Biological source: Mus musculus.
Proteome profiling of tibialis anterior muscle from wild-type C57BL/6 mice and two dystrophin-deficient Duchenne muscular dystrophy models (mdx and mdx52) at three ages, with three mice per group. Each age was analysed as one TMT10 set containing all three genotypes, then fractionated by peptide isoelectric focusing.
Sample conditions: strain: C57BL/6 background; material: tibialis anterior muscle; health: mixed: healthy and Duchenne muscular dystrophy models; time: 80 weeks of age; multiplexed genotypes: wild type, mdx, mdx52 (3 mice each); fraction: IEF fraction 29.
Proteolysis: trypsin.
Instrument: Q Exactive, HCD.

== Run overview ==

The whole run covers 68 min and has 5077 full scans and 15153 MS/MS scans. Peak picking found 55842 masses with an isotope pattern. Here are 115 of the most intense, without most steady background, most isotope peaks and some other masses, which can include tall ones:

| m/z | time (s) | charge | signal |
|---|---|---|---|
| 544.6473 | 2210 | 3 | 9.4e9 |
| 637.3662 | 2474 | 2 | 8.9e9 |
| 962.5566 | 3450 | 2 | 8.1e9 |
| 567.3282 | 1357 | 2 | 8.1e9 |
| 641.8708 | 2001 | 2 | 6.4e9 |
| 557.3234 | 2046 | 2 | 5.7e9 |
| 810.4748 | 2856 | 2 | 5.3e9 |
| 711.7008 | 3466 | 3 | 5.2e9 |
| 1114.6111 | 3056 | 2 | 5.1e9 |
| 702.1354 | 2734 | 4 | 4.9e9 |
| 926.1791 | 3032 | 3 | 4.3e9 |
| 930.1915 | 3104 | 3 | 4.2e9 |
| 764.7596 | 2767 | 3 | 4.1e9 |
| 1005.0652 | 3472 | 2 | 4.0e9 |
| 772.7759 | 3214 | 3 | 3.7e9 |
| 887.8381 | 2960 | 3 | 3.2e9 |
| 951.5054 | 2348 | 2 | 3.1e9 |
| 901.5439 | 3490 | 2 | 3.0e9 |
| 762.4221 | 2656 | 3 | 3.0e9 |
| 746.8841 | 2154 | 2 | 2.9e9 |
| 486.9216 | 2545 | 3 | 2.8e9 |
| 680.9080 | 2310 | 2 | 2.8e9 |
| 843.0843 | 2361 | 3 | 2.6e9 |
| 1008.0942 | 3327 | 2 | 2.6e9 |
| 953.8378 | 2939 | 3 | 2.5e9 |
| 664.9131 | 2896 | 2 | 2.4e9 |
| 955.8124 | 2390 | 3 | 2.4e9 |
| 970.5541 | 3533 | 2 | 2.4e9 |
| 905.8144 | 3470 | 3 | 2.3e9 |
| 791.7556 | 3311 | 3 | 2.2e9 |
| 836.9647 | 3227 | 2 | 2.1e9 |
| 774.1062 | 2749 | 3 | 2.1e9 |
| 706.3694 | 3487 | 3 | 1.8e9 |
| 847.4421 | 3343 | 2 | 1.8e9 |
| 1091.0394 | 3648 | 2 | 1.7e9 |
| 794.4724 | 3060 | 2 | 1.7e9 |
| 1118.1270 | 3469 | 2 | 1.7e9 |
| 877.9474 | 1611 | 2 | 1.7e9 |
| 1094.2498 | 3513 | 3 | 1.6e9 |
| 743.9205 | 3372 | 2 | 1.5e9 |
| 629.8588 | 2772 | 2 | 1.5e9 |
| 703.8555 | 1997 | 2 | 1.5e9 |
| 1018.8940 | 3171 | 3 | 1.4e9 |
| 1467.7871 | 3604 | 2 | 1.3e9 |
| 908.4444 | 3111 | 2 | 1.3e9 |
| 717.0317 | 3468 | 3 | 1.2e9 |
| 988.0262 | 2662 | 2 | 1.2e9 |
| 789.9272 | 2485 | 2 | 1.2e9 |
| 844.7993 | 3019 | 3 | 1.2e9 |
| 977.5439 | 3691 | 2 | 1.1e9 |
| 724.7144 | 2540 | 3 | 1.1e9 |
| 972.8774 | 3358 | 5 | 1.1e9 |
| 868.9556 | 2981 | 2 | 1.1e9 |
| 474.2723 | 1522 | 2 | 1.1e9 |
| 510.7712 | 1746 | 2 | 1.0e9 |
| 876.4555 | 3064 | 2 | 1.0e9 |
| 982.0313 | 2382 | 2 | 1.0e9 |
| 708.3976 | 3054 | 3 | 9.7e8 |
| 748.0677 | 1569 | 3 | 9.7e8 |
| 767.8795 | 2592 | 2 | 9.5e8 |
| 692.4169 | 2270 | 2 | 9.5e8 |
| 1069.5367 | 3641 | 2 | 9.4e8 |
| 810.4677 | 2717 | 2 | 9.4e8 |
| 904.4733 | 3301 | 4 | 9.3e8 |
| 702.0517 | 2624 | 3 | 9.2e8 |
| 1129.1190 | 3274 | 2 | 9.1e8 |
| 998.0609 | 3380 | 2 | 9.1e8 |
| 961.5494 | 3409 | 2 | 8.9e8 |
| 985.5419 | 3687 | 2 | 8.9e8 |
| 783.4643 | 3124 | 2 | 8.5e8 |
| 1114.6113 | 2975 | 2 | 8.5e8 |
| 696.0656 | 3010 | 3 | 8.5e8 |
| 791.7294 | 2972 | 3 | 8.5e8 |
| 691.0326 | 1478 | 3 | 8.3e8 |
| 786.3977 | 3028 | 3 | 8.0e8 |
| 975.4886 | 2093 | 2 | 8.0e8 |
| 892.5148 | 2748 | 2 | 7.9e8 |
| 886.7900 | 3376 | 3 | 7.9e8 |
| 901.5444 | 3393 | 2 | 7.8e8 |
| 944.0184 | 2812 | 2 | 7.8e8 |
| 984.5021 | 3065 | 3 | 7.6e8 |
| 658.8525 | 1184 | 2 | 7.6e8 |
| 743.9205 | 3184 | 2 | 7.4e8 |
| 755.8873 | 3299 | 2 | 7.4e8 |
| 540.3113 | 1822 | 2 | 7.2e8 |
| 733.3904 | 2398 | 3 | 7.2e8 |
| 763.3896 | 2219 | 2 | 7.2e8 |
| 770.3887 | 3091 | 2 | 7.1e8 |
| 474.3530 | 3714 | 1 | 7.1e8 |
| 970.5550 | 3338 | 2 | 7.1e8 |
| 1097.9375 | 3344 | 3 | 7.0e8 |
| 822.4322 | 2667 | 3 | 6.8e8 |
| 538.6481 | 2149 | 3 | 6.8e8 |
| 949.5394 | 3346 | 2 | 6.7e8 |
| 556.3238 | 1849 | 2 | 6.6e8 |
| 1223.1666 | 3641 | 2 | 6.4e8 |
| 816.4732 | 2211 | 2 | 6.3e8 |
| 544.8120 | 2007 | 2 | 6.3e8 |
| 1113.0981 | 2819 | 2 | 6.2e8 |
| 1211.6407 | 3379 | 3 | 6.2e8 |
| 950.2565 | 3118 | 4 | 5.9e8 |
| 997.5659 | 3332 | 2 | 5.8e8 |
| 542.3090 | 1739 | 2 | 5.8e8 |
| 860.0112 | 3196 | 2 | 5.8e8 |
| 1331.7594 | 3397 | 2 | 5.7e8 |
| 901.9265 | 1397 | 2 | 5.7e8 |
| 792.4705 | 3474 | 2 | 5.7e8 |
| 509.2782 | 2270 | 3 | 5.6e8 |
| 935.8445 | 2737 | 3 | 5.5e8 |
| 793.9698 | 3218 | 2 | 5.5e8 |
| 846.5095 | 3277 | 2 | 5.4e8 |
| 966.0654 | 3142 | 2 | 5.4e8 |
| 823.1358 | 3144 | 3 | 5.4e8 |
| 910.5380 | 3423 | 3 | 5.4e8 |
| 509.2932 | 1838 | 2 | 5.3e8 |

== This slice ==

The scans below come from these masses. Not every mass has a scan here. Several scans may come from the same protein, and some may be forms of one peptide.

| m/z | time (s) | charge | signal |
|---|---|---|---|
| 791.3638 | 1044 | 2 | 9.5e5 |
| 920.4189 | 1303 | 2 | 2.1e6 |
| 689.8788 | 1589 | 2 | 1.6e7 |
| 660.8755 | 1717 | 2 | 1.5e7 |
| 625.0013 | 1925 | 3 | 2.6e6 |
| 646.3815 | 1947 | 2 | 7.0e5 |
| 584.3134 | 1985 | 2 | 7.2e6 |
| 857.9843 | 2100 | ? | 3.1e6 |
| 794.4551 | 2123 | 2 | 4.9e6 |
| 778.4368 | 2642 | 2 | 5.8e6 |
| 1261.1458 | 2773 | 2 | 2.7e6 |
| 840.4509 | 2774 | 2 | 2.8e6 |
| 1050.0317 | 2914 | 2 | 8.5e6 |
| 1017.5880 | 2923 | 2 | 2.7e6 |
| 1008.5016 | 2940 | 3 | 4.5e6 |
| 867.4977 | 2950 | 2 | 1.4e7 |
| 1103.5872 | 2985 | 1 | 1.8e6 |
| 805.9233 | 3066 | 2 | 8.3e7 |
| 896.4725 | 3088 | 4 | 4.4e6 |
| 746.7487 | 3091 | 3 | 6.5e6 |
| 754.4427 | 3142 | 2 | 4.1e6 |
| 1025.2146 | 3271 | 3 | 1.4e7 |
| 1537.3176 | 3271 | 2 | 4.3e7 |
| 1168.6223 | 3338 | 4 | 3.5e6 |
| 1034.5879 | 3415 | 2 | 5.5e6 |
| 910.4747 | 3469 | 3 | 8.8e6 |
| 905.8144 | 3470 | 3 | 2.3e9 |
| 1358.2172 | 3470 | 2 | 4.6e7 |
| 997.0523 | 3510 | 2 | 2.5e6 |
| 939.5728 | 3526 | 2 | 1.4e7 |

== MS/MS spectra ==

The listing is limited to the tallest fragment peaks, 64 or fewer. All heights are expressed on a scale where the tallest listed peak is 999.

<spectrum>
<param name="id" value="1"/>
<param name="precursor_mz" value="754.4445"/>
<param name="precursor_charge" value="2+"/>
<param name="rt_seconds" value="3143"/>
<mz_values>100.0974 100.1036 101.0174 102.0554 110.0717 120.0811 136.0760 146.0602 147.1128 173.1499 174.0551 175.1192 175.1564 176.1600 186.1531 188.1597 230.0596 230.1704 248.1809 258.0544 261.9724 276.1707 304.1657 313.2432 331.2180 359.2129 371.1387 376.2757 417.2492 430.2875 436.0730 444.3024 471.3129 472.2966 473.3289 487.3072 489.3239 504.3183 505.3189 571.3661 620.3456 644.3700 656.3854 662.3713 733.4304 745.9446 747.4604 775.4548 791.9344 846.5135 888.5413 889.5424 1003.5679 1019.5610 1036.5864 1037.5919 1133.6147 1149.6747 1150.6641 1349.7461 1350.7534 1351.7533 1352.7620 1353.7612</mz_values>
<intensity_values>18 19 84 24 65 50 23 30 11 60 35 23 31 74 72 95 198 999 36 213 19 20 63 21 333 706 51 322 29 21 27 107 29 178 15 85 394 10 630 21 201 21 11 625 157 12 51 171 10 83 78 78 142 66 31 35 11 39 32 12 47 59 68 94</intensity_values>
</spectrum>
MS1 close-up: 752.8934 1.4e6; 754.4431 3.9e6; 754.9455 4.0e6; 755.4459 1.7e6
Candidates, best first: {"(tmt)-ELW(kyn)IIDEK(tmt)": "90%"}
Fragment assignments:
ion	m/z
whole tag	230.17
b1	359.21
y2	505.32
b3	662.37
a1	331.22
y1	376.28
y3	620.35
b2	472.30
b4	775.45
y4	733.43
b6	1003.57
a2	444.30
y2-H2O	487.31
y5	846.51
b5 13C	889.54
b5	888.54
y6-NH3	1019.56
int LW(kyn)	304.17
a4	747.46
y7	1149.67
y6 13C	1037.59
y6	1036.59
int LW(kyn)I	417.25
immonium E	102.06
int LW(kyn)-CO	276.17

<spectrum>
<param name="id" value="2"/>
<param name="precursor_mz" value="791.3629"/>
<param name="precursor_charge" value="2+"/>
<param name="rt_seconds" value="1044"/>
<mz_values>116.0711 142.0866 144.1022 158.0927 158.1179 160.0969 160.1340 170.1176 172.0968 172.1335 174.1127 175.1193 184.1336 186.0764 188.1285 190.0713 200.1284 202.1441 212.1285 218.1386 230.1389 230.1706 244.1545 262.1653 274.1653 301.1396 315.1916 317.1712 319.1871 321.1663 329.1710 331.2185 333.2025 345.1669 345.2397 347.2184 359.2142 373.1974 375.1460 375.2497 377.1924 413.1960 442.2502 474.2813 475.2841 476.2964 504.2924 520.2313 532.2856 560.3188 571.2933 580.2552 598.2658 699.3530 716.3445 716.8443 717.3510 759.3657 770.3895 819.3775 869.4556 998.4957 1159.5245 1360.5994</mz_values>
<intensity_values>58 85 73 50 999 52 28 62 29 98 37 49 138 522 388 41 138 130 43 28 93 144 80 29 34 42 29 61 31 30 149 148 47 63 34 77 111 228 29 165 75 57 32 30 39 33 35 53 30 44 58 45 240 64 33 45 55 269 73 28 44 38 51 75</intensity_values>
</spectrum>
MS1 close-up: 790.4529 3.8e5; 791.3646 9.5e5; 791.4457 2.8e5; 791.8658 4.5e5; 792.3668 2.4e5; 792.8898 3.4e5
Candidates, best first: {"(tmt)-EM(ox)EQAVEQC(cam)GR": "90%"}
Fragment assignments:
ion	m/z
parent-CH4SO^2	759.37
a1	331.22
whole tag	230.17
b1	359.21
b5-CH4SO	770.39
b4-CH4SO	699.35
b3-CH4SO	571.29
y4	520.23
y1-NH3	158.09
y1	175.12
b6-CH4SO	869.46
b7-CH4SO	998.50
b2-CH4SO	442.25
y3-NH3	375.15
y7	819.38

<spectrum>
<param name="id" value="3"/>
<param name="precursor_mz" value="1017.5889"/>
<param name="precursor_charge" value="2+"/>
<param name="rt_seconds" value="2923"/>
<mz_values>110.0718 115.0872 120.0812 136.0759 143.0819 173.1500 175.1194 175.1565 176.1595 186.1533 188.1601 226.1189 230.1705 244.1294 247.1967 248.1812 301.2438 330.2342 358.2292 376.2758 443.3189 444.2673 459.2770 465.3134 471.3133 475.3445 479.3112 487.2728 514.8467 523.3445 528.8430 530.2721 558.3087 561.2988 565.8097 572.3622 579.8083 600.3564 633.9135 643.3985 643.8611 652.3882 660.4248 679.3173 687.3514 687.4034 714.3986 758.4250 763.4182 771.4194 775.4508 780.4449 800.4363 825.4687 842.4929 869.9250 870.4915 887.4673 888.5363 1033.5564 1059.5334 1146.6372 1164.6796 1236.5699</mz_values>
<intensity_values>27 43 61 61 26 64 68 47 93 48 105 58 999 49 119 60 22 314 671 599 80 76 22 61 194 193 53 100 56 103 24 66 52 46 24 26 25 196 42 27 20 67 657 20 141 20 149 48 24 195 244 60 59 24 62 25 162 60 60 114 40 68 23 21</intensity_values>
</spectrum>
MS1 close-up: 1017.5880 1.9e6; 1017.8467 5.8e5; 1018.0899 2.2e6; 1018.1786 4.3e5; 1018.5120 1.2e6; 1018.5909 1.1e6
Candidates, best first: {"(tmt)-QIENGVYLIN(deam)GQVK(tmt)": "99%"}
Fragment assignments:
ion	m/z
whole tag	230.17
b1	358.23
y4	660.42
y1	376.28
a1	330.23
y5	775.45
b3	600.36
b5	771.42
b2	471.31
y2	475.34
b6	870.49
b4	714.40
b7	1033.56
a2	443.32
b8	1146.64
a6	842.49
immonium Y	136.08
y6	888.54
y5-NH3	758.43
y4-NH3	643.40
a3	572.36
y8	1164.68

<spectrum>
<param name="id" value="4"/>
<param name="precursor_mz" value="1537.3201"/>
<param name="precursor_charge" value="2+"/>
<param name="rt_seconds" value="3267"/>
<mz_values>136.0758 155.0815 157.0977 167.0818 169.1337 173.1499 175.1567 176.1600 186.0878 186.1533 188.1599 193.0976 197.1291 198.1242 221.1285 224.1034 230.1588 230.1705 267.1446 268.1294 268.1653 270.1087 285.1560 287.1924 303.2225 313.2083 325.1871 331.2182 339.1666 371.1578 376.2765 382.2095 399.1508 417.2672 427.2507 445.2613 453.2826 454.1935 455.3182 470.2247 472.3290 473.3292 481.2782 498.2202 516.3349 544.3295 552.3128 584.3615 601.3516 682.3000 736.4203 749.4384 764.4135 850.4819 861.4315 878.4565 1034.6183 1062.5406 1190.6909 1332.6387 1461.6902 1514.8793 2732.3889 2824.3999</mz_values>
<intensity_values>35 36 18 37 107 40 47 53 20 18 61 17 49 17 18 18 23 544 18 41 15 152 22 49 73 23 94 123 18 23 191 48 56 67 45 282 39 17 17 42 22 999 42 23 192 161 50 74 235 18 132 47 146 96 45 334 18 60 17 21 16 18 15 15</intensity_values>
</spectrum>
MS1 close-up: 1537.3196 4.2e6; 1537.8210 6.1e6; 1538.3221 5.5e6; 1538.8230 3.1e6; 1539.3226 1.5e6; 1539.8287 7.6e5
Candidates, best first: {"(tmt)-TNVGYNPSPGDEVPVQGVAITFEPK(tmt)": "99%"}
Fragment assignments:
ion	m/z
y2	473.33
whole tag	230.17
b6	878.46
b2	445.26
b4	601.35
a3	516.33
y1	376.28
b3	544.33
int PGD	270.11
b5	764.41
a5	736.42
b1	331.22
int VP-CO	169.13
y5	850.48
int PVQ	325.19
y3-H2O	584.36
a1	303.22
a2	417.27
b8	1062.54
int PGDE	399.15
int PVQGVA	552.31
int VP	197.13
int PVQG	382.21
y4	749.44
b6-NH3	861.43
b2-H2O	427.25
int PVQGV	481.28
int PG	155.08
immonium Y	136.08
int PGDEV	498.22
int VQG	285.16
int QG	186.09
int VG	157.10
y7	1034.62
int PSPG	339.17
y12	1514.88
int PSPGD	454.19
y9	1190.69
y2-H2O	455.32

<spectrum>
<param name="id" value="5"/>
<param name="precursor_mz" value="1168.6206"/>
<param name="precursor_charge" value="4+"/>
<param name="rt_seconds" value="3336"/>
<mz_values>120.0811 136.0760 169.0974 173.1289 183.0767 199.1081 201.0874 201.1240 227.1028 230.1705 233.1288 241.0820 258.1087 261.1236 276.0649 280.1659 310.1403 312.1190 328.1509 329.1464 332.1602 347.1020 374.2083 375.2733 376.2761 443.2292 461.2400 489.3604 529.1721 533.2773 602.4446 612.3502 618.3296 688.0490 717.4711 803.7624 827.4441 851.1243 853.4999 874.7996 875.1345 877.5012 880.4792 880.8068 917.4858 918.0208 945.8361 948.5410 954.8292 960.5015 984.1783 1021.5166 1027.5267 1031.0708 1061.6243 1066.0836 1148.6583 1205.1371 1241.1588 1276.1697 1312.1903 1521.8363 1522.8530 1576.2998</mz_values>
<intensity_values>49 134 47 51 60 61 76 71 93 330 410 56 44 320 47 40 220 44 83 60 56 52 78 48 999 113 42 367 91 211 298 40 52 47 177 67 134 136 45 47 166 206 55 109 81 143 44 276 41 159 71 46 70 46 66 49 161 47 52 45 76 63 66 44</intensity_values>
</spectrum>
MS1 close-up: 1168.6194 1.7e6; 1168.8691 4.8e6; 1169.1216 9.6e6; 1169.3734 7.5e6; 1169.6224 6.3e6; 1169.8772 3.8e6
Candidates, best first: {"(tmt)-TSDSK(tmt)EEIK(tmt)EPESFNAAAQEAEAPYISIAC(cam)DLIK(tmt)": "99%"}
Fragment assignments:
ion	m/z
y1	376.28
int PY-CO	233.13
y2	489.36
whole tag	230.17
int PY	261.12
y3	602.44
y6	948.54
b3	533.28
y5	877.50
y4	717.47
y8	1148.66
b20^3	960.50
b10^2	918.02
b17^3	851.12
immonium Y	136.08
b16^3	827.44
int EP	227.10
b19^3	917.49
int PYI	374.21
int EA	201.09
b21^3	984.18
int IS	201.12
b15^3	803.76
y7	1061.62
int EP-CO	199.11
int EA-H2O	183.08
int AQE	329.15
int APY	332.16
int AC(cam)D	347.10
b7^2	618.33
int IS-CO	173.13
immonium F	120.08
b18^3	874.80
int C(cam)D	276.06
int AP	169.10
b15^2	1205.14
b12^2	1031.07
b17^2	1276.17
b9^2	853.50
int QE	258.11
int PYIS	461.24
b10^3	612.35

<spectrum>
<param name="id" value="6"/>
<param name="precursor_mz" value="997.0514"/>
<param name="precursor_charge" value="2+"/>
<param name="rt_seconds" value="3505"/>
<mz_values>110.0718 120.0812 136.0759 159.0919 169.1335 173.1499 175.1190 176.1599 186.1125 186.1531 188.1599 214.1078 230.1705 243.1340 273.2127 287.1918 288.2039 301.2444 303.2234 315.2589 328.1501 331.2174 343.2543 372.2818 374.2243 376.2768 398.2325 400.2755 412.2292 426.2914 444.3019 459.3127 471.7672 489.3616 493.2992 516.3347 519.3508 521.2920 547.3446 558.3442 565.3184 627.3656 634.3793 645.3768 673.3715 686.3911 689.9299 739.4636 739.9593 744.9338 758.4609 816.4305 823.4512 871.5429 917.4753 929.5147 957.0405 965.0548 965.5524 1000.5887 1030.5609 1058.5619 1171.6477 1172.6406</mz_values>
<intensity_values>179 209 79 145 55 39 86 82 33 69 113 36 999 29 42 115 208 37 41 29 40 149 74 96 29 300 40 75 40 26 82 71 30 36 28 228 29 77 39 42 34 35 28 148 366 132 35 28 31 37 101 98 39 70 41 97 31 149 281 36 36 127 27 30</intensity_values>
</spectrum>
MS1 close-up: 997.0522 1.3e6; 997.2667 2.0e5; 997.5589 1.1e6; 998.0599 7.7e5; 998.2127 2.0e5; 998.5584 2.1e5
Candidates, best first: {"(tmt)-TLNDE(me)LEIIEGM(ox)K(tmt)": "90%"}
Fragment assignments:
ion	m/z
whole tag	230.17
b4	673.37
y1	376.28
parent-CH4SO^2 13C	965.55
y3-CH4SO	516.33
b1	331.22
parent-CH4SO^2	965.05
a4	645.38
b7	1058.56
y5-CH4SO	758.46
b5	816.43
b6	929.51
b2	444.30
y2-CH4SO	459.31
y6-CH4SO	871.54
b3	558.34
a1	303.22
y7-CH4SO	1000.59
a7	1030.56
b8	1171.65
b2-H2O	426.29

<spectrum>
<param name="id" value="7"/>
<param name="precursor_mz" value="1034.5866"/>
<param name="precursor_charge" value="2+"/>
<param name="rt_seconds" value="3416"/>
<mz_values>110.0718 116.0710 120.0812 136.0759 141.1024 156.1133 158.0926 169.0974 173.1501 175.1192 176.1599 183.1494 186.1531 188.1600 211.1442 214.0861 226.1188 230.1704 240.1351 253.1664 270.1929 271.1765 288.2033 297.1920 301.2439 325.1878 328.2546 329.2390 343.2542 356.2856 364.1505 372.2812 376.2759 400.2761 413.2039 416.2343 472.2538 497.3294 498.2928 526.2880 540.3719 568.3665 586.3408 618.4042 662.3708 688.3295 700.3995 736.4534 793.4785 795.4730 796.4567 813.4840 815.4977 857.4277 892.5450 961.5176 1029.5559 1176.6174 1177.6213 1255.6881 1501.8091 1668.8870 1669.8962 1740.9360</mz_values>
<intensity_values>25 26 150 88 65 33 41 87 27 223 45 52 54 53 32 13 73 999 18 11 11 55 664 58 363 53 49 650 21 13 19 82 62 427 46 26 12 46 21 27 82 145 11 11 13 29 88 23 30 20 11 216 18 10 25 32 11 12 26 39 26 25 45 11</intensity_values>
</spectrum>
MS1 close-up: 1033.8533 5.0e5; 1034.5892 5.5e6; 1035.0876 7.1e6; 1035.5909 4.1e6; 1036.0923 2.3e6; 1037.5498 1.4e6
Candidates, best first: {"(tmt)-VAPAPAGVFTDIPISN(deam)IR": "99%"}
Fragment assignments:
ion	m/z
whole tag	230.17
y2	288.20
b1	329.24
b2	400.28
a1	301.24
y1	175.12
y7	813.48
immonium F	120.08
b4	568.37
y6	700.40
int AP	169.10
a2	372.28
a4	540.37
int PAG	226.12
int AP-CO	141.10
y2-NH3	271.18
int PAGV	325.19
int IP-CO	183.15
b3	497.33
int PISN(deam)	413.20
y16 13C	1669.90
y1-NH3	158.09
b11	1255.69
int IP	211.14
b7	793.48
int PISN(deam)I	526.29
b8	892.55
y16	1668.89
b6	736.45
y7-H2O	795.47
int FTD	364.15
int APA	240.14
y4-H2O	472.25
y10	1176.62
y7-NH3	796.46
y9	1029.56
y2-H2O	270.19

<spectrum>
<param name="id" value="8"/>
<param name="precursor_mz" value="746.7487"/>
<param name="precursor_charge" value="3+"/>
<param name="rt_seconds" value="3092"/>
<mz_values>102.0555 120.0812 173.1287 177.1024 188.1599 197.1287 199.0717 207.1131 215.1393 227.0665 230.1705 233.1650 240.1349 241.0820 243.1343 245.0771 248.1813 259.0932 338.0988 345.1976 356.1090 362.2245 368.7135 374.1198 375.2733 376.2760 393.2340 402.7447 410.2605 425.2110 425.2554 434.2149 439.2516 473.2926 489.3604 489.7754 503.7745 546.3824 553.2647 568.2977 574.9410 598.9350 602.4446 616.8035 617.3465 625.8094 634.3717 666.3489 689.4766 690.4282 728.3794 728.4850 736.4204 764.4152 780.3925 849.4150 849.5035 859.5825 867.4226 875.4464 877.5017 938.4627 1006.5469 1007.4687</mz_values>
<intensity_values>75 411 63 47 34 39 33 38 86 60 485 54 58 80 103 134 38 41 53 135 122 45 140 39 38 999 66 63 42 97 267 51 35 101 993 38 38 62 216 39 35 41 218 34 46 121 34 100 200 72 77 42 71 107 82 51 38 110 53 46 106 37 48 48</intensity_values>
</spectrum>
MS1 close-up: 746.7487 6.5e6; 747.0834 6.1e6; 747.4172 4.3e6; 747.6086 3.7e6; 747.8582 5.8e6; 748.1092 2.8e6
Candidates, best first: {"DK(tmt)SGFIEEDELGSILK(tmt)": "99%"}
Fragment assignments:
ion	m/z
y1	376.28
y2	489.36
whole tag	230.17
immonium F	120.08
y3	602.44
y4	689.48
int ED	245.08
int EED-H2O	356.11
b9^2	625.81
y6	859.58
b5	764.42
b6	877.50
int IE	243.13
b2	473.29
int IE-CO	215.14
int EE-H2O	241.08
immonium E	102.06
a5	736.42
int ED-H2O	227.07
b7	1006.55
b14^2	875.45
b4	617.35
y5-H2O	728.49
int EE	259.09
b8^2	568.30
int EED	374.12
a6	849.50
b7^2	503.77
b6^2	439.25
b9-H2O^2	616.80

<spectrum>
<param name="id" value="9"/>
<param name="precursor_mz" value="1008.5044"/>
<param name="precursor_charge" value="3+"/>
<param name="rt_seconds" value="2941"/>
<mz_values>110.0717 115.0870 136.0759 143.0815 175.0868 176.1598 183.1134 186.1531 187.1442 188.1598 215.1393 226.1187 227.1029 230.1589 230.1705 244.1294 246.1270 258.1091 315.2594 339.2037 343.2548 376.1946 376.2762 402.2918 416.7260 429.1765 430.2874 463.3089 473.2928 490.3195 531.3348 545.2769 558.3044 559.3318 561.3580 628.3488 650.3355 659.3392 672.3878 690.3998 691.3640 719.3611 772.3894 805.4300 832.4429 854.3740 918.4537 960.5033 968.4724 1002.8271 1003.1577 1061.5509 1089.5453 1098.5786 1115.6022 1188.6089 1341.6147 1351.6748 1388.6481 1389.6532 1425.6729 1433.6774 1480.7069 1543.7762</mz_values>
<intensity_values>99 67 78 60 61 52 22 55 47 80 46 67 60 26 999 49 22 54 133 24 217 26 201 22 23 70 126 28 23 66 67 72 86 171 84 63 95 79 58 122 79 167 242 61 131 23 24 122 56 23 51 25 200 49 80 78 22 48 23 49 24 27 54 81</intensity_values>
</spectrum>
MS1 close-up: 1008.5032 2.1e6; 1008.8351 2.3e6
Candidates, best first: {"(tmt)-LSEC(cam)LQEVYEPEW(ox)PGRDEANK(tmt)": "85%"}
Fragment assignments:
ion	m/z
whole tag	230.17
y11^2	772.39
b1	343.25
y1	376.28
b7	1089.55
b3	559.33
b4	719.36
a1	315.26
b5	832.44
b2	430.29
b6	960.50
y4	690.40
y9-H2O^2	650.34
y8^2	558.30
y3	561.36
y11	1543.78
y8	1115.60
y9^2	659.34
a4	691.36
immonium Y	136.08
b8	1188.61
int PEW(ox)	429.18
a3	531.33
y2	490.32
y5	805.43
int EP	227.10
y4-H2O	672.39
int QE	258.11
parent-NH3^3 13C	1003.16
y8-NH3	1098.58
b9	1351.67
a7	1061.55
parent-NH3^3	1002.83
y2-NH3	473.29
a2	402.29

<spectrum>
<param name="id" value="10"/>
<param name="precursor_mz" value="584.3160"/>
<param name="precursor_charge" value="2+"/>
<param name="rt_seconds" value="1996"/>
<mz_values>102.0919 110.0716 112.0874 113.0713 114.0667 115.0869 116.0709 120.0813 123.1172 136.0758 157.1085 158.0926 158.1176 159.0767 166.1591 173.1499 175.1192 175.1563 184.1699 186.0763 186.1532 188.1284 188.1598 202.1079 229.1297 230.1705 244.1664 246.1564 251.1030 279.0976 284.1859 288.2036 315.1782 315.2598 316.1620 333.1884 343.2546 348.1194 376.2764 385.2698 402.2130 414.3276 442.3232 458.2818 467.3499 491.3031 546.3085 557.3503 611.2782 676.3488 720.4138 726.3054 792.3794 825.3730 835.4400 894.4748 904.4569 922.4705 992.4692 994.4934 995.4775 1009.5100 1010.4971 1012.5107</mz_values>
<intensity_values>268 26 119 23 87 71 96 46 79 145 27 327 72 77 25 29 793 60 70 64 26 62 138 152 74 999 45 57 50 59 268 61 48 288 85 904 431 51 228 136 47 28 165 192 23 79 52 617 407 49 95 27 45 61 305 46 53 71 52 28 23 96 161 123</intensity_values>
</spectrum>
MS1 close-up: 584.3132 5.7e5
Candidates, best first: {"(tmt)-LVDYDSAR": "99%"}
Fragment assignments:
ion	m/z
whole tag	230.17
y3	333.19
y1	175.12
b3	557.35
b1	343.25
y5	611.28
y1-NH3	158.09
b5	835.44
a1	315.26
b2	442.32
immonium Y	136.08
immonium R-NH3	112.09
b4	720.41
y3-NH3	316.16
int SA	159.08
y2-NH3	229.13
b6	922.47
y7	825.37
int DY	279.10
y2	246.16
b6-H2O	904.46
int DY-CO	251.10
y3-H2O	315.18
a6	894.47
a2	414.33
y1-H2O	157.11
y6	726.31

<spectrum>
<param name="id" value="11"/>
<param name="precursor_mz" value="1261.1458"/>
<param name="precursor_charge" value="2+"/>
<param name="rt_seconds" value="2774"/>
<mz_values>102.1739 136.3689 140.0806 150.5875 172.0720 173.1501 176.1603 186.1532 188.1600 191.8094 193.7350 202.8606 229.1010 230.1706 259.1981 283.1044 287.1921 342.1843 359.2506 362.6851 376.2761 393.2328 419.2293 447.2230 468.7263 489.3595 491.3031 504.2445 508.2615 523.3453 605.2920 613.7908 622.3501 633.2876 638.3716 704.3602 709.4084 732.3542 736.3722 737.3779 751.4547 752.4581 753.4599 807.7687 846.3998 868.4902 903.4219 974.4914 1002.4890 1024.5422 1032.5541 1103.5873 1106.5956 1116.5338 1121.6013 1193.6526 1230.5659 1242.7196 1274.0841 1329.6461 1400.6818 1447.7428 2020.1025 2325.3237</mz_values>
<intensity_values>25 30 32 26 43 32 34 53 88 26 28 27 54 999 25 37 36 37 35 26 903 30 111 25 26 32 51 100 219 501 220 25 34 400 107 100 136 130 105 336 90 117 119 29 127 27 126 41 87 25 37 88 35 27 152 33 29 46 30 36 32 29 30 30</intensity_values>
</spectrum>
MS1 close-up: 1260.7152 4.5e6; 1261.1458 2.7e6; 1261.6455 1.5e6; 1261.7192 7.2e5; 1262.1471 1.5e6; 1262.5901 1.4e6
Candidates, best first: {"(tmt)-GC(cam)GEVNGVNGGVAPSVEAFDK(tmt)": "99%"}
Fragment assignments:
ion	m/z
whole tag	230.17
y1	376.28
b4	633.29
a4	605.29
y8	1121.60
y4	709.41
b5	732.35
b6	846.40
b7	903.42
a2	419.23
y3	638.37
a5	704.36
b3	504.24
y8-H2O	1103.59
b8	1002.49
y2	491.30
int NG	172.07
a8	974.49
b12	1329.65
b1	287.19
y1-NH3	359.25
b13	1400.68
b11	1230.57
b9	1116.53
a1	259.20
b2	447.22

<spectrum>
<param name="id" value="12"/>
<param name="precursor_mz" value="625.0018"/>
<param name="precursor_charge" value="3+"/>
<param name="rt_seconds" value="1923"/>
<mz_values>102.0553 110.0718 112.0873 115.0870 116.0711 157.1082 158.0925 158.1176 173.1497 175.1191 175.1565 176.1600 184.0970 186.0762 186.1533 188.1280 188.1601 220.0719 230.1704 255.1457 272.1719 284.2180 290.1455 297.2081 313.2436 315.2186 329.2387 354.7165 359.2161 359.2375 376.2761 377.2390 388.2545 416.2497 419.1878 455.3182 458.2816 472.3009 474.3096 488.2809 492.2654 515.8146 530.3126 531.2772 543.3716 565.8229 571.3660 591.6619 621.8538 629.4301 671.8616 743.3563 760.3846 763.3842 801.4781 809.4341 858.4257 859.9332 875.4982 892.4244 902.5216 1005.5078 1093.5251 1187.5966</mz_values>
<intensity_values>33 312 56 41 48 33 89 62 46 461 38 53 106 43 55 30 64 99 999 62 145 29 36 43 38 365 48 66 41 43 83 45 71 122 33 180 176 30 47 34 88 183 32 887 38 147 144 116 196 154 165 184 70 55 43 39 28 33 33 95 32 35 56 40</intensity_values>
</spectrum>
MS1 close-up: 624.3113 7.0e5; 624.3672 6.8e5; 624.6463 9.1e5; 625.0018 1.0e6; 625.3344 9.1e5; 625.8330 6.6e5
Candidates, best first: {"(tmt)-WDPDK(succ)TGDK(tmt)PR": "90%"}
Fragment assignments:
ion	m/z
whole tag	230.17
b2	531.28
y1	175.12
y3^2	315.22
b4	743.36
int K(tmt)P	455.32
y9^2	671.86
y3	629.43
y7^2	565.82
y2	272.17
b1	416.25
y1-NH3	158.09
a1	388.25
y2-NH3	255.15
immonium R-NH3	112.09
y5	801.48
y1-H2O	157.11
int GDK(tmt)	530.31
y6	902.52

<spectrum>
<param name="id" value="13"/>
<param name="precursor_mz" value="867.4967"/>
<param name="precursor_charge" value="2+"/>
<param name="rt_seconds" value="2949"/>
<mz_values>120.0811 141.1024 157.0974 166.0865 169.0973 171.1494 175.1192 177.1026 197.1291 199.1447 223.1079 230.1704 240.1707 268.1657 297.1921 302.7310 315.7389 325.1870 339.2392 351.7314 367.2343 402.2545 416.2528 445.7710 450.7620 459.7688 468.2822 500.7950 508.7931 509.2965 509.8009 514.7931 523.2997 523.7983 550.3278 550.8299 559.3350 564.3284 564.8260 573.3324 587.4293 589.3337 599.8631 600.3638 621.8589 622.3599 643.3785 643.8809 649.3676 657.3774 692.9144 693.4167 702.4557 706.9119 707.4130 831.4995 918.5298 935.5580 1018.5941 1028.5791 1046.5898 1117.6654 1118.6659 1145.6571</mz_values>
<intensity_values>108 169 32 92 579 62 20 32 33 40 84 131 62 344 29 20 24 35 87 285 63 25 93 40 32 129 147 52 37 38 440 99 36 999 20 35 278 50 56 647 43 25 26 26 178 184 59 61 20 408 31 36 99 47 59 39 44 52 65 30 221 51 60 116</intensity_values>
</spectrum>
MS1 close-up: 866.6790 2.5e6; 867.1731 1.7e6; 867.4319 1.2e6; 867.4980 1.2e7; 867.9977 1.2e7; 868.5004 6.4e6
Candidates, best first: {"(tmt)-K(tmt)DESQVPAVVGF": "99%"}
Fragment assignments:
ion	m/z
b6^2	573.33
b8^2	657.38
int VPA	268.17
b5	1046.59
b7^2 13C	622.36
b7^2	621.86
whole tag	230.17
b6	1145.66
immonium F	120.08
b2	702.46
y1	166.09
y2	223.11
a5	1018.59
int VPAV	367.23
a6 13C	1118.67
b9^2 13C	707.41
b6-H2O^2 13C	564.83
a6	1117.67
b6-H2O^2	564.33
b9^2	706.91
b4	918.53
b1	587.43
b3	831.50
int QVP	325.19
b5-H2O	1028.58
y6	589.33

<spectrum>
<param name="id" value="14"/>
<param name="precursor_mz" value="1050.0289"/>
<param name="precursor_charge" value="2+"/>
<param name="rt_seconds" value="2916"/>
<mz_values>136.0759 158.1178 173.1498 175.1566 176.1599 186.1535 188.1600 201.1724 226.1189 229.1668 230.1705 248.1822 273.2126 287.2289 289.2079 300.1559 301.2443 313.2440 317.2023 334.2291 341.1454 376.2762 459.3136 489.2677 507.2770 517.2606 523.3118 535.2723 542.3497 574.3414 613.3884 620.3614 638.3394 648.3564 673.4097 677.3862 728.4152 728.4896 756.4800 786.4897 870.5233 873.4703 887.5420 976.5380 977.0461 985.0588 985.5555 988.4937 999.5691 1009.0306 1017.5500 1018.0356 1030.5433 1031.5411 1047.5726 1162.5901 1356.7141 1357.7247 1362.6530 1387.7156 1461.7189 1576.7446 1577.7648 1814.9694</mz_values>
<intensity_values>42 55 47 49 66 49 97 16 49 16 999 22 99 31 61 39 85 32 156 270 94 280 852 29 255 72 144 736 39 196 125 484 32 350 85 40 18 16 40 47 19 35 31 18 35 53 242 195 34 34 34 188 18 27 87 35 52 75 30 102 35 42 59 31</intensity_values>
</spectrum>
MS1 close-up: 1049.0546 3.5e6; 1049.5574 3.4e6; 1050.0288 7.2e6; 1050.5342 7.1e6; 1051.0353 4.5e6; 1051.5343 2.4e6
Candidates, best first: {"(tmt)-SW(diox)LPQDC(cam)TLVDM(ox)K(tmt)": "90%"}
Fragment assignments:
ion	m/z
whole tag	230.17
y2-CH4SO	459.31
b2	535.27
a3	620.36
b3	648.36
y1	376.28
a2	507.28
y3-CH4SO	574.34
b6	988.49
parent-CH4SO^2	1018.04
b1	317.20
y2	523.31
y10-CH4SO	1387.72
int PQD	341.15
y7-CH4SO	1047.57
y4-CH4SO	673.41
b2-H2O	517.26
a1	289.21
y5-CH4SO	786.49
b11	1576.74
b5	873.47
b10	1461.72
y3	638.34
y6-CH4SO	887.54
b9	1362.65

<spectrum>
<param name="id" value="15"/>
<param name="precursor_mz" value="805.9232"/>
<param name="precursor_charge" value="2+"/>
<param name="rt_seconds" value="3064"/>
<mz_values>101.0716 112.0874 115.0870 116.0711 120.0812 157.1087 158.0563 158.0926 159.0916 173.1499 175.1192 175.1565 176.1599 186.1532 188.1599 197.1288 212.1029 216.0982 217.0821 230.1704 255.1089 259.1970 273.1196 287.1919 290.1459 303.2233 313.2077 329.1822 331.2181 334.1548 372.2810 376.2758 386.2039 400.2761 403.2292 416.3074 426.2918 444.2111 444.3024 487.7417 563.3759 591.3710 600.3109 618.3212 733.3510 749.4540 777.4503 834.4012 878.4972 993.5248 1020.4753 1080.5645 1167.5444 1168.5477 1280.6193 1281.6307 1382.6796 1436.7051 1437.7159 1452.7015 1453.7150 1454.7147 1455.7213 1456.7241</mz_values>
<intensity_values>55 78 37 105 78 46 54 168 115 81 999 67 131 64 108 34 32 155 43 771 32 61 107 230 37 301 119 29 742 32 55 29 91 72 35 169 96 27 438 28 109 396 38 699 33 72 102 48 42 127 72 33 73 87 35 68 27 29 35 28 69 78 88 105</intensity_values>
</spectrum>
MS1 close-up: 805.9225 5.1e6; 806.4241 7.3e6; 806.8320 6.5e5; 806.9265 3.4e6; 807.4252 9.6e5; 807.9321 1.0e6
Candidates, best first: {"(tmt)-TIFWTDSQLDR": "99%"}
Fragment assignments:
ion	m/z
y1	175.12
whole tag	230.17
b1	331.22
y5	618.32
b2	444.30
b3	591.37
a1	303.22
a2	416.31
y1-NH3	158.09
int SQ	216.10
b6	993.52
immonium W	159.09
a3	563.38
y2-NH3	273.12
b4	777.45
b2-H2O	426.29
y3-NH3	386.20
y9 13C	1168.55
immonium F	120.08
immonium R-NH3	112.09
y9	1167.54
a4	749.45
y8	1020.48
immonium Q	101.07
y7	834.40
y1-H2O	157.11
int TD	217.08
b5	878.50
y5-H2O	600.31
y2	290.15
y3	403.23
y10	1280.62
y6	733.35
b7	1080.56
int FW	334.15
int SQL	329.18
int DSQL	444.21

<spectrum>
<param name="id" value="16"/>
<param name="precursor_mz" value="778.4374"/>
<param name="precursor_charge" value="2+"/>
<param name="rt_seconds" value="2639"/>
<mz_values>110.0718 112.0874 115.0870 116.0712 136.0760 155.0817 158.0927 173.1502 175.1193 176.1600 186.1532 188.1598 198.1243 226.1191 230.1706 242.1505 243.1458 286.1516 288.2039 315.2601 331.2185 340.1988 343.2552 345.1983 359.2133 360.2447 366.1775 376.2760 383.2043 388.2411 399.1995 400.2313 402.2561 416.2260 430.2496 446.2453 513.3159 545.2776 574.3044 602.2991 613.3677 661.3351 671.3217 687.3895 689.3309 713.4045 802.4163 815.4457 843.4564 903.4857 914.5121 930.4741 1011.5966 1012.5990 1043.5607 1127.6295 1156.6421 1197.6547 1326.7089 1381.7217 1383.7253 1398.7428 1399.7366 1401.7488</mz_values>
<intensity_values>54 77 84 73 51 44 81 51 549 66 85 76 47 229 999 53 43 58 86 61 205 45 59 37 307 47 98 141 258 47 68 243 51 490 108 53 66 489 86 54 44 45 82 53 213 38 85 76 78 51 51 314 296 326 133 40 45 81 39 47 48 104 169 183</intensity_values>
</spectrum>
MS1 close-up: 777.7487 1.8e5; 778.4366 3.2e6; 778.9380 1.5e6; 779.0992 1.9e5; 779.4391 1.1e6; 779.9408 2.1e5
Candidates, best first: {"(tmt)-EADGSLQLLPQR": "99%"}
Fragment assignments:
ion	m/z
whole tag	230.17
y1	175.12
b3	545.28
y9 13C	1012.60
b7	930.47
b1	359.21
y9	1011.60
y3-NH3	383.20
y3	400.23
int PQ	226.12
b5	689.33
a1	331.22
b8	1043.56
b2	430.25
a4	574.30
b6	802.42
b5-H2O	671.32
y11	1197.65
y1-NH3	158.09
immonium R-NH3	112.09
y4	513.32
y2-NH3	286.15
b4	602.30
int LQ	242.15
a2	402.26
int PQ-CO	198.12
b9	1156.64
a5	661.34

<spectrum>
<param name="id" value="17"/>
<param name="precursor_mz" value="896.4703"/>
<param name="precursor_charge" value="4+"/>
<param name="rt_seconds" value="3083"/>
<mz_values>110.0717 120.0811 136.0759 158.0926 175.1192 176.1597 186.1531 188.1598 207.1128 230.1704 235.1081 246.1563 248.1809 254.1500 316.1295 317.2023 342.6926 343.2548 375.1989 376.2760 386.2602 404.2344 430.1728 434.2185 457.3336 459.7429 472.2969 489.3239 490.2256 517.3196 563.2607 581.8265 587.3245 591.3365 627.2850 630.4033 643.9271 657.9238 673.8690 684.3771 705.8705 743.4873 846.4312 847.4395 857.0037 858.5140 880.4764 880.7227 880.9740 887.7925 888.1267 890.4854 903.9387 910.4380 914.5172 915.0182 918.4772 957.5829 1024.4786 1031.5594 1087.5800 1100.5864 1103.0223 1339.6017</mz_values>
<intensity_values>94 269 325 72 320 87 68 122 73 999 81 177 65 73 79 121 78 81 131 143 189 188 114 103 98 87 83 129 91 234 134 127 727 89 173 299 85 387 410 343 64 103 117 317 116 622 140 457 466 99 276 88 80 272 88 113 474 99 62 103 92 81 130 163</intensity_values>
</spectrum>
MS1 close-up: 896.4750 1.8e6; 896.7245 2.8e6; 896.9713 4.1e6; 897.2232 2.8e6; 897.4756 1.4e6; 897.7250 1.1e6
Candidates, best first: {"(tmt)-SSILLDVK(tmt)PWDDETDM(ox)TK(tmt)LEEC(cam)VR": "99%"}
Fragment assignments:
ion	m/z
whole tag	230.17
b6	858.51
parent-CH4SO^4 13C2	880.97
parent-CH4SO^4 13C	880.72
y9-CH4SO^2	673.87
b8^2	657.92
y1	175.12
b4	630.40
b3	517.32
b2	404.23
parent-CH4SO^4	880.48
y4	563.26
a3	489.32
y7^2	581.83
b1	317.20
b11^2	857.00
b12^2 13C	915.02
b5	743.49
y3	434.22
b7	957.58
b12^2	914.52
y1-NH3	158.09
y9^2	705.87

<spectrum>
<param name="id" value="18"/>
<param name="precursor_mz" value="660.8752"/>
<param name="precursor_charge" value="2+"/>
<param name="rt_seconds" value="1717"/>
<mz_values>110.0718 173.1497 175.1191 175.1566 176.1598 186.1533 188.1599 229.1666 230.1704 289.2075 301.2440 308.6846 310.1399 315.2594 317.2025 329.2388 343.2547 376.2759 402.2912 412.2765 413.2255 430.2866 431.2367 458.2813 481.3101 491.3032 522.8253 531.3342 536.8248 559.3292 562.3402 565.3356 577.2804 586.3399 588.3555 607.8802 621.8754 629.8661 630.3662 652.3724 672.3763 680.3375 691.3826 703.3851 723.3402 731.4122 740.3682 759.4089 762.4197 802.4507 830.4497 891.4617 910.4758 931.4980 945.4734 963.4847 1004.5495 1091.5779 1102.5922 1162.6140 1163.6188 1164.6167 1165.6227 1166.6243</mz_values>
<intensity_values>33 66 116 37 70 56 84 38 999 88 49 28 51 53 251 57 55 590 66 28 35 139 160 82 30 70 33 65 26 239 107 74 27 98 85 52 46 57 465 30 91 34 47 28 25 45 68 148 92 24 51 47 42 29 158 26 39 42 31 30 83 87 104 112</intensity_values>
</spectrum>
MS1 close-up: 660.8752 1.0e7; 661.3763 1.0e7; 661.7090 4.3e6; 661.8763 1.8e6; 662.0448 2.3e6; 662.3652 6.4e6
Candidates, best first: {"(tmt)-SLEAQ(deam)ADK(tmt)": "99%"}
Fragment assignments:
ion	m/z
whole tag	230.17
y1	376.28
b4	630.37
b1	317.20
b3	559.33
b7	945.47
b5	759.41
b2	430.29
y3	562.34
y5	762.42
a1	289.21
y2	491.30
a2	402.29
a3	531.33
b6	830.45
y4	691.38
y6	891.46
a5	731.41
y7	1004.55
b2-H2O	412.28
a6	802.45

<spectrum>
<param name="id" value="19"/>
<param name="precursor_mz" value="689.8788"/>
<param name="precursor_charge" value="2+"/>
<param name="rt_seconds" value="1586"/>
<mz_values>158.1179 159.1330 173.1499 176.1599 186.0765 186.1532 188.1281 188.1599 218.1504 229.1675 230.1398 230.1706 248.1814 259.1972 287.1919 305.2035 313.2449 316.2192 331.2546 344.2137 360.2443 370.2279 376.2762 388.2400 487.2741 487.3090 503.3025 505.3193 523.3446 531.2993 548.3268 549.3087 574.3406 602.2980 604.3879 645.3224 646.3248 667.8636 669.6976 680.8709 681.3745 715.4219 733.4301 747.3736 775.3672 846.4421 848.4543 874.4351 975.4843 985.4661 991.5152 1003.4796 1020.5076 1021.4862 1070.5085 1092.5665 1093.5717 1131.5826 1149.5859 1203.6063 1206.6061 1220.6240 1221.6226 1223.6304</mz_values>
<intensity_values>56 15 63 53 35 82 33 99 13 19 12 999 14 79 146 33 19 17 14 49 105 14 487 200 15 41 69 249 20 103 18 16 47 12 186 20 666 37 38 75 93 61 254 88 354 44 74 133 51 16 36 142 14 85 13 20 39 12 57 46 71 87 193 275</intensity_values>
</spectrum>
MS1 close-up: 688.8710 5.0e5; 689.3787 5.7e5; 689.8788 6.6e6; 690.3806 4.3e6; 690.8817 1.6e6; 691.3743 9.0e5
Candidates, best first: {"(tmt)-GTE(me)DEVEK(tmt)": "90%"}
Fragment assignments:
ion	m/z
whole tag	230.17
b4	646.32
y1	376.28
b5	775.37
y4	733.43
y2	505.32
b2	388.24
y3	604.39
b1	287.19
b7	1003.48
b6	874.44
a2	360.24
b3	531.30
parent-H2O^2 13C	681.37
a5	747.37
a1	259.20
parent-H2O^2	680.87
y5	848.45
a3	503.30
y4-H2O	715.42
a7	975.48
a6	846.44
y2-H2O	487.31
y6	991.52
y7	1092.57
b7-H2O	985.47
b2-H2O	370.23

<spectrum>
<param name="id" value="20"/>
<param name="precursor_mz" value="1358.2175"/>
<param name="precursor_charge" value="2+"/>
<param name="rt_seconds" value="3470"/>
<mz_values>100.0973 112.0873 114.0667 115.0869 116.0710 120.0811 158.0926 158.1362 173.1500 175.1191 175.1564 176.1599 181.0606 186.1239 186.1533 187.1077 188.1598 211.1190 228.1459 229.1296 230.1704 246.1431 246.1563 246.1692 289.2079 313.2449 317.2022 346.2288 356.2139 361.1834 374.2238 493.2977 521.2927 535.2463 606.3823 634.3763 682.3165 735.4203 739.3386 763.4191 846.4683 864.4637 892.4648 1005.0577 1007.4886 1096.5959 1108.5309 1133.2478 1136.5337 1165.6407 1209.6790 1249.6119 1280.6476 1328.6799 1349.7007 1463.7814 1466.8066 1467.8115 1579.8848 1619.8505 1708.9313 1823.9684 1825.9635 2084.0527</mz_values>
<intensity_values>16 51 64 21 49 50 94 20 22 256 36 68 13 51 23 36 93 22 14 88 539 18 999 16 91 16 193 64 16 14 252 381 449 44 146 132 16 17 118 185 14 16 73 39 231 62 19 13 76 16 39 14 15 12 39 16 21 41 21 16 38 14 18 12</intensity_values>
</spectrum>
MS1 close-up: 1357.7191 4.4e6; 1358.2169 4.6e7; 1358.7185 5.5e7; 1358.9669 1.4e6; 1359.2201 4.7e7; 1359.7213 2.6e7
Candidates, best first: {"(tmt)-SGFIEEDELGSILK(tmt)GFSSDAR": "99%"}
Fragment assignments:
ion	m/z
y2	246.16
whole tag	230.17
b3	521.29
a3	493.30
y1	175.12
b2	374.22
b7	1007.49
b1	317.20
b5	763.42
a4	606.38
b4	634.38
y7	739.34
y1-NH3	158.09
a1	289.21
y2-NH3	229.13
b8	1136.53
b6	892.46
a2	346.23
y8	1096.60
immonium R-NH3	112.09
immonium F	120.08
y5	535.25
y9	1209.68
parent-NH3^2	1349.70
y14	1708.93
y12	1466.81
a8	1108.53
a5	735.42
a6	864.46
y6	682.32
b2-H2O	356.21
b13	1619.85
b9	1249.61
y3	361.18
y14-NH3^2	846.47
y2-H2O	228.15
y15	1823.97

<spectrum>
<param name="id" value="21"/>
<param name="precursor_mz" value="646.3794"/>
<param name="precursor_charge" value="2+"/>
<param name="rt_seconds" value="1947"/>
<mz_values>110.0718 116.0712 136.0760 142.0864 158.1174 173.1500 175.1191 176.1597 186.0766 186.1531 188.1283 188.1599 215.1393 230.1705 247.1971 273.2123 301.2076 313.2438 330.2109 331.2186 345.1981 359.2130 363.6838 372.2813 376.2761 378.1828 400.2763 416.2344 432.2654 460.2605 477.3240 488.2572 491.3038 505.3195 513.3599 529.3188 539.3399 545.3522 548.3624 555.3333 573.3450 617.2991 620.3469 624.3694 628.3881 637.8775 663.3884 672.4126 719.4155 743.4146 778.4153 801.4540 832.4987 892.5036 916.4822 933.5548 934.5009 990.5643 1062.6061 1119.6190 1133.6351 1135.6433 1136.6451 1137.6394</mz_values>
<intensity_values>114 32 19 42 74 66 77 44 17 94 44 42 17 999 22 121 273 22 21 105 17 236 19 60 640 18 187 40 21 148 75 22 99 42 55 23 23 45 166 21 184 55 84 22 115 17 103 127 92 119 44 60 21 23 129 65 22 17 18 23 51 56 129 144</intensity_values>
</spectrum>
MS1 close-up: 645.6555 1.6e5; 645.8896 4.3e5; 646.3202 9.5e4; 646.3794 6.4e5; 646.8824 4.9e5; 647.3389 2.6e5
Candidates, best first: {"(tmt)-ETLVEDK(tmt)": "99%"}
Fragment assignments:
ion	m/z
whole tag	230.17
y1	376.28
b1	359.21
b3	573.35
b2	460.26
b6	916.48
b4	672.41
a1	331.22
y2	491.30
y4	719.42
y3	620.35
y6	933.55
b5	801.45
a3	545.35
b3-H2O	555.33
y5	832.50
a2	432.27

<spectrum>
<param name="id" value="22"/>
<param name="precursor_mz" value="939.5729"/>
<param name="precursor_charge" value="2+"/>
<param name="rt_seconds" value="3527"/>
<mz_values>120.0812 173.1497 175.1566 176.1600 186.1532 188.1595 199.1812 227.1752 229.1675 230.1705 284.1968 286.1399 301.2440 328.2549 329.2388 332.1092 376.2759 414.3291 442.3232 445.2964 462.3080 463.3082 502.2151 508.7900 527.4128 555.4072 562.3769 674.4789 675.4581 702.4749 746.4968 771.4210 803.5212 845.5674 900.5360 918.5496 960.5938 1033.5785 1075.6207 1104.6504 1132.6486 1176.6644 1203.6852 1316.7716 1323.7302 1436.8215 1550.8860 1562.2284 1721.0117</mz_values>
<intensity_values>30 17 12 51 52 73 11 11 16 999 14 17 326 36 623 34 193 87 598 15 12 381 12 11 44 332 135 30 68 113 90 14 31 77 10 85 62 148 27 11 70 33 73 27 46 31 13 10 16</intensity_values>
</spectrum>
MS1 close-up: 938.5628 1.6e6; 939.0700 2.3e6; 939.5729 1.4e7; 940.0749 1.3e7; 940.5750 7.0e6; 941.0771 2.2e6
Candidates, best first: {"(tmt)-VLLFTDDVALVSK(tmt)": "99%"}
Fragment assignments:
ion	m/z
whole tag	230.17
b1	329.24
b2	442.32
y2	463.31
b3	555.41
a1	301.24
y1	376.28
b7	1033.58
y3	562.38
b4	702.47
y5	746.50
a2	414.33
b6	918.55
y6	845.57
b9	1203.69
b8	1132.65
y4	675.46
y7	960.59
y10	1323.73
a3	527.41
int TDD	332.11
y9	1176.66
b5	803.52
y11	1436.82
immonium F	120.08
a4	674.48
b10	1316.77
y8	1075.62
int DVA	286.14
y2-H2O	445.30
int VAL	284.20
int LL-CO	199.18
a8	1104.65
int LL	227.18
b6-H2O	900.54

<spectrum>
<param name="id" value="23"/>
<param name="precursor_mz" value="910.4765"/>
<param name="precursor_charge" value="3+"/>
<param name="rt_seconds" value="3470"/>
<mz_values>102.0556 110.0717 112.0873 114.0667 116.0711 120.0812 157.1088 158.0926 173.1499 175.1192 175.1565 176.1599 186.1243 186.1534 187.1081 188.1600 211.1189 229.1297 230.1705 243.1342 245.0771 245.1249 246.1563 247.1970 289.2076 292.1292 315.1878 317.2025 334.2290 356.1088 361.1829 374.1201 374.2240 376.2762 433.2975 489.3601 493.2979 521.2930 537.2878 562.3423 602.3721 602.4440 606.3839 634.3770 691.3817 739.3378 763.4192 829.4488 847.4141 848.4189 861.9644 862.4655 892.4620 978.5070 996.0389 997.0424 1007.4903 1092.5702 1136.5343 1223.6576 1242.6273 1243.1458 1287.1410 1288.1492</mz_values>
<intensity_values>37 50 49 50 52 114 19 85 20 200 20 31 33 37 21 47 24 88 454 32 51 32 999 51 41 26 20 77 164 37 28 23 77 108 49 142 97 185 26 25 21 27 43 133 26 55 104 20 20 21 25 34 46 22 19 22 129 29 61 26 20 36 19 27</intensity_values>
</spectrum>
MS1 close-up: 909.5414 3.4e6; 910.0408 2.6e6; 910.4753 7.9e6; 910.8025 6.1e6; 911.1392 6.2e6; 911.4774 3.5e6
Candidates, best first: no confident match

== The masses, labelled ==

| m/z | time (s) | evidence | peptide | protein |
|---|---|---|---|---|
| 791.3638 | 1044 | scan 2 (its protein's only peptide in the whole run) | (tmt)-EM(ox)EQAVEQC(cam)GR | Ikbkb (rests on one peptide) |
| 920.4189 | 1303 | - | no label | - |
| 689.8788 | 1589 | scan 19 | (tmt)-GTE(me)DEVEK(tmt) | Tpm2 |
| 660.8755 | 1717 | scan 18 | (tmt)-SLEAQ(deam)ADK(tmt) | Tpm2 |
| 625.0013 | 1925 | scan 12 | (tmt)-WDPDK(succ)TGDK(tmt)PR | Sdhb |
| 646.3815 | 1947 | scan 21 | (tmt)-ETLVEDK(tmt) | Dmd |
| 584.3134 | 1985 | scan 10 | (tmt)-LVDYDSAR | Bin1 (or a close relative) |
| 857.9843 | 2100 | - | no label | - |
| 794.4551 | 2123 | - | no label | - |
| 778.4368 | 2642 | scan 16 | (tmt)-EADGSLQLLPQR | Aars2 |
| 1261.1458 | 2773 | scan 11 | (tmt)-GC(cam)GEVNGVNGGVAPSVEAFDK(tmt) | Cap2 |
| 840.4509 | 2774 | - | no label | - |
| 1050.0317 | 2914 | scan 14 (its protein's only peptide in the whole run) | (tmt)-SW(diox)LPQDC(cam)TLVDM(ox)K(tmt) | Paics (rests on one peptide) |
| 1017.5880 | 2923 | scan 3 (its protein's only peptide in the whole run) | (tmt)-QIENGVYLIN(deam)GQVK(tmt) | Odr4 (rests on one peptide) |
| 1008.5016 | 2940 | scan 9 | (tmt)-LSEC(cam)LQEVYEPEW(ox)PGRDEANK(tmt) | Bin1 |
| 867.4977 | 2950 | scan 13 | (tmt)-K(tmt)DESQVPAVVGF | Nid1 |
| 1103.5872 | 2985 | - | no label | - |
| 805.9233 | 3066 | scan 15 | (tmt)-TIFWTDSQLDR | Nid1 |
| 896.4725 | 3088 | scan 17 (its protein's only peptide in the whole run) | (tmt)-SSILLDVK(tmt)PWDDETDM(ox)TK(tmt)LEEC(cam)VR | Eef1b (rests on one peptide) |
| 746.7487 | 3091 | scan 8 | DK(tmt)SGFIEEDELGSILK(tmt) | Pvalb |
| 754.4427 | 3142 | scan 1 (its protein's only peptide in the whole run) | (tmt)-ELW(kyn)IIDEK(tmt) | Etfdh (rests on one peptide) |
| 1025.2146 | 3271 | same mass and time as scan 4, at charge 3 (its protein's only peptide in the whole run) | (tmt)-TNVGYNPSPGDEVPVQGVAITFEPK(tmt) | Cacnb1 (rests on one peptide) |
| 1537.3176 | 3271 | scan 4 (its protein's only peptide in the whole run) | (tmt)-TNVGYNPSPGDEVPVQGVAITFEPK(tmt) | Cacnb1 (rests on one peptide) |
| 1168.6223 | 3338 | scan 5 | (tmt)-TSDSK(tmt)EEIK(tmt)EPESFNAAAQEAEAPYISIAC(cam)DLIK(tmt) | Rtn4 |
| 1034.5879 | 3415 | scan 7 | (tmt)-VAPAPAGVFTDIPISN(deam)IR | Dlat |
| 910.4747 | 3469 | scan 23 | no label | - |
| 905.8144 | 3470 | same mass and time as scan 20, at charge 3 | (tmt)-SGFIEEDELGSILK(tmt)GFSSDAR | Pvalb |
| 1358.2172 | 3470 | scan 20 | (tmt)-SGFIEEDELGSILK(tmt)GFSSDAR | Pvalb |
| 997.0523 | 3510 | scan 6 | (tmt)-TLNDE(me)LEIIEGM(ox)K(tmt) | Hspd1 |
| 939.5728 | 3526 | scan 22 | (tmt)-VLLFTDDVALVSK(tmt) | Vps13c |

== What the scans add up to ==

- Scans 8 and 20: 2 peptides of Parvalbumin alpha (Pvalb, P32848). These scans cover residues 54-76 of its 110 residues.
- Scans 9 and 10: 2 peptides of Myc box-dependent-interacting protein 1 (Bin1, O08539). These scans cover residues 82-102 and 147-154 of its 588 residues. 1 of the peptides could also come from a close relative.
- Scans 13 and 15: 2 peptides of Nidogen-1 (Nid1, P10493). These scans cover residues 210-221 and 1032-1042 of its 1245 residues.
- Scans 18 and 19: 2 peptides of Tropomyosin beta chain (Tpm2, P58774). These scans cover residues 52-59 and 206-213 of its 284 residues.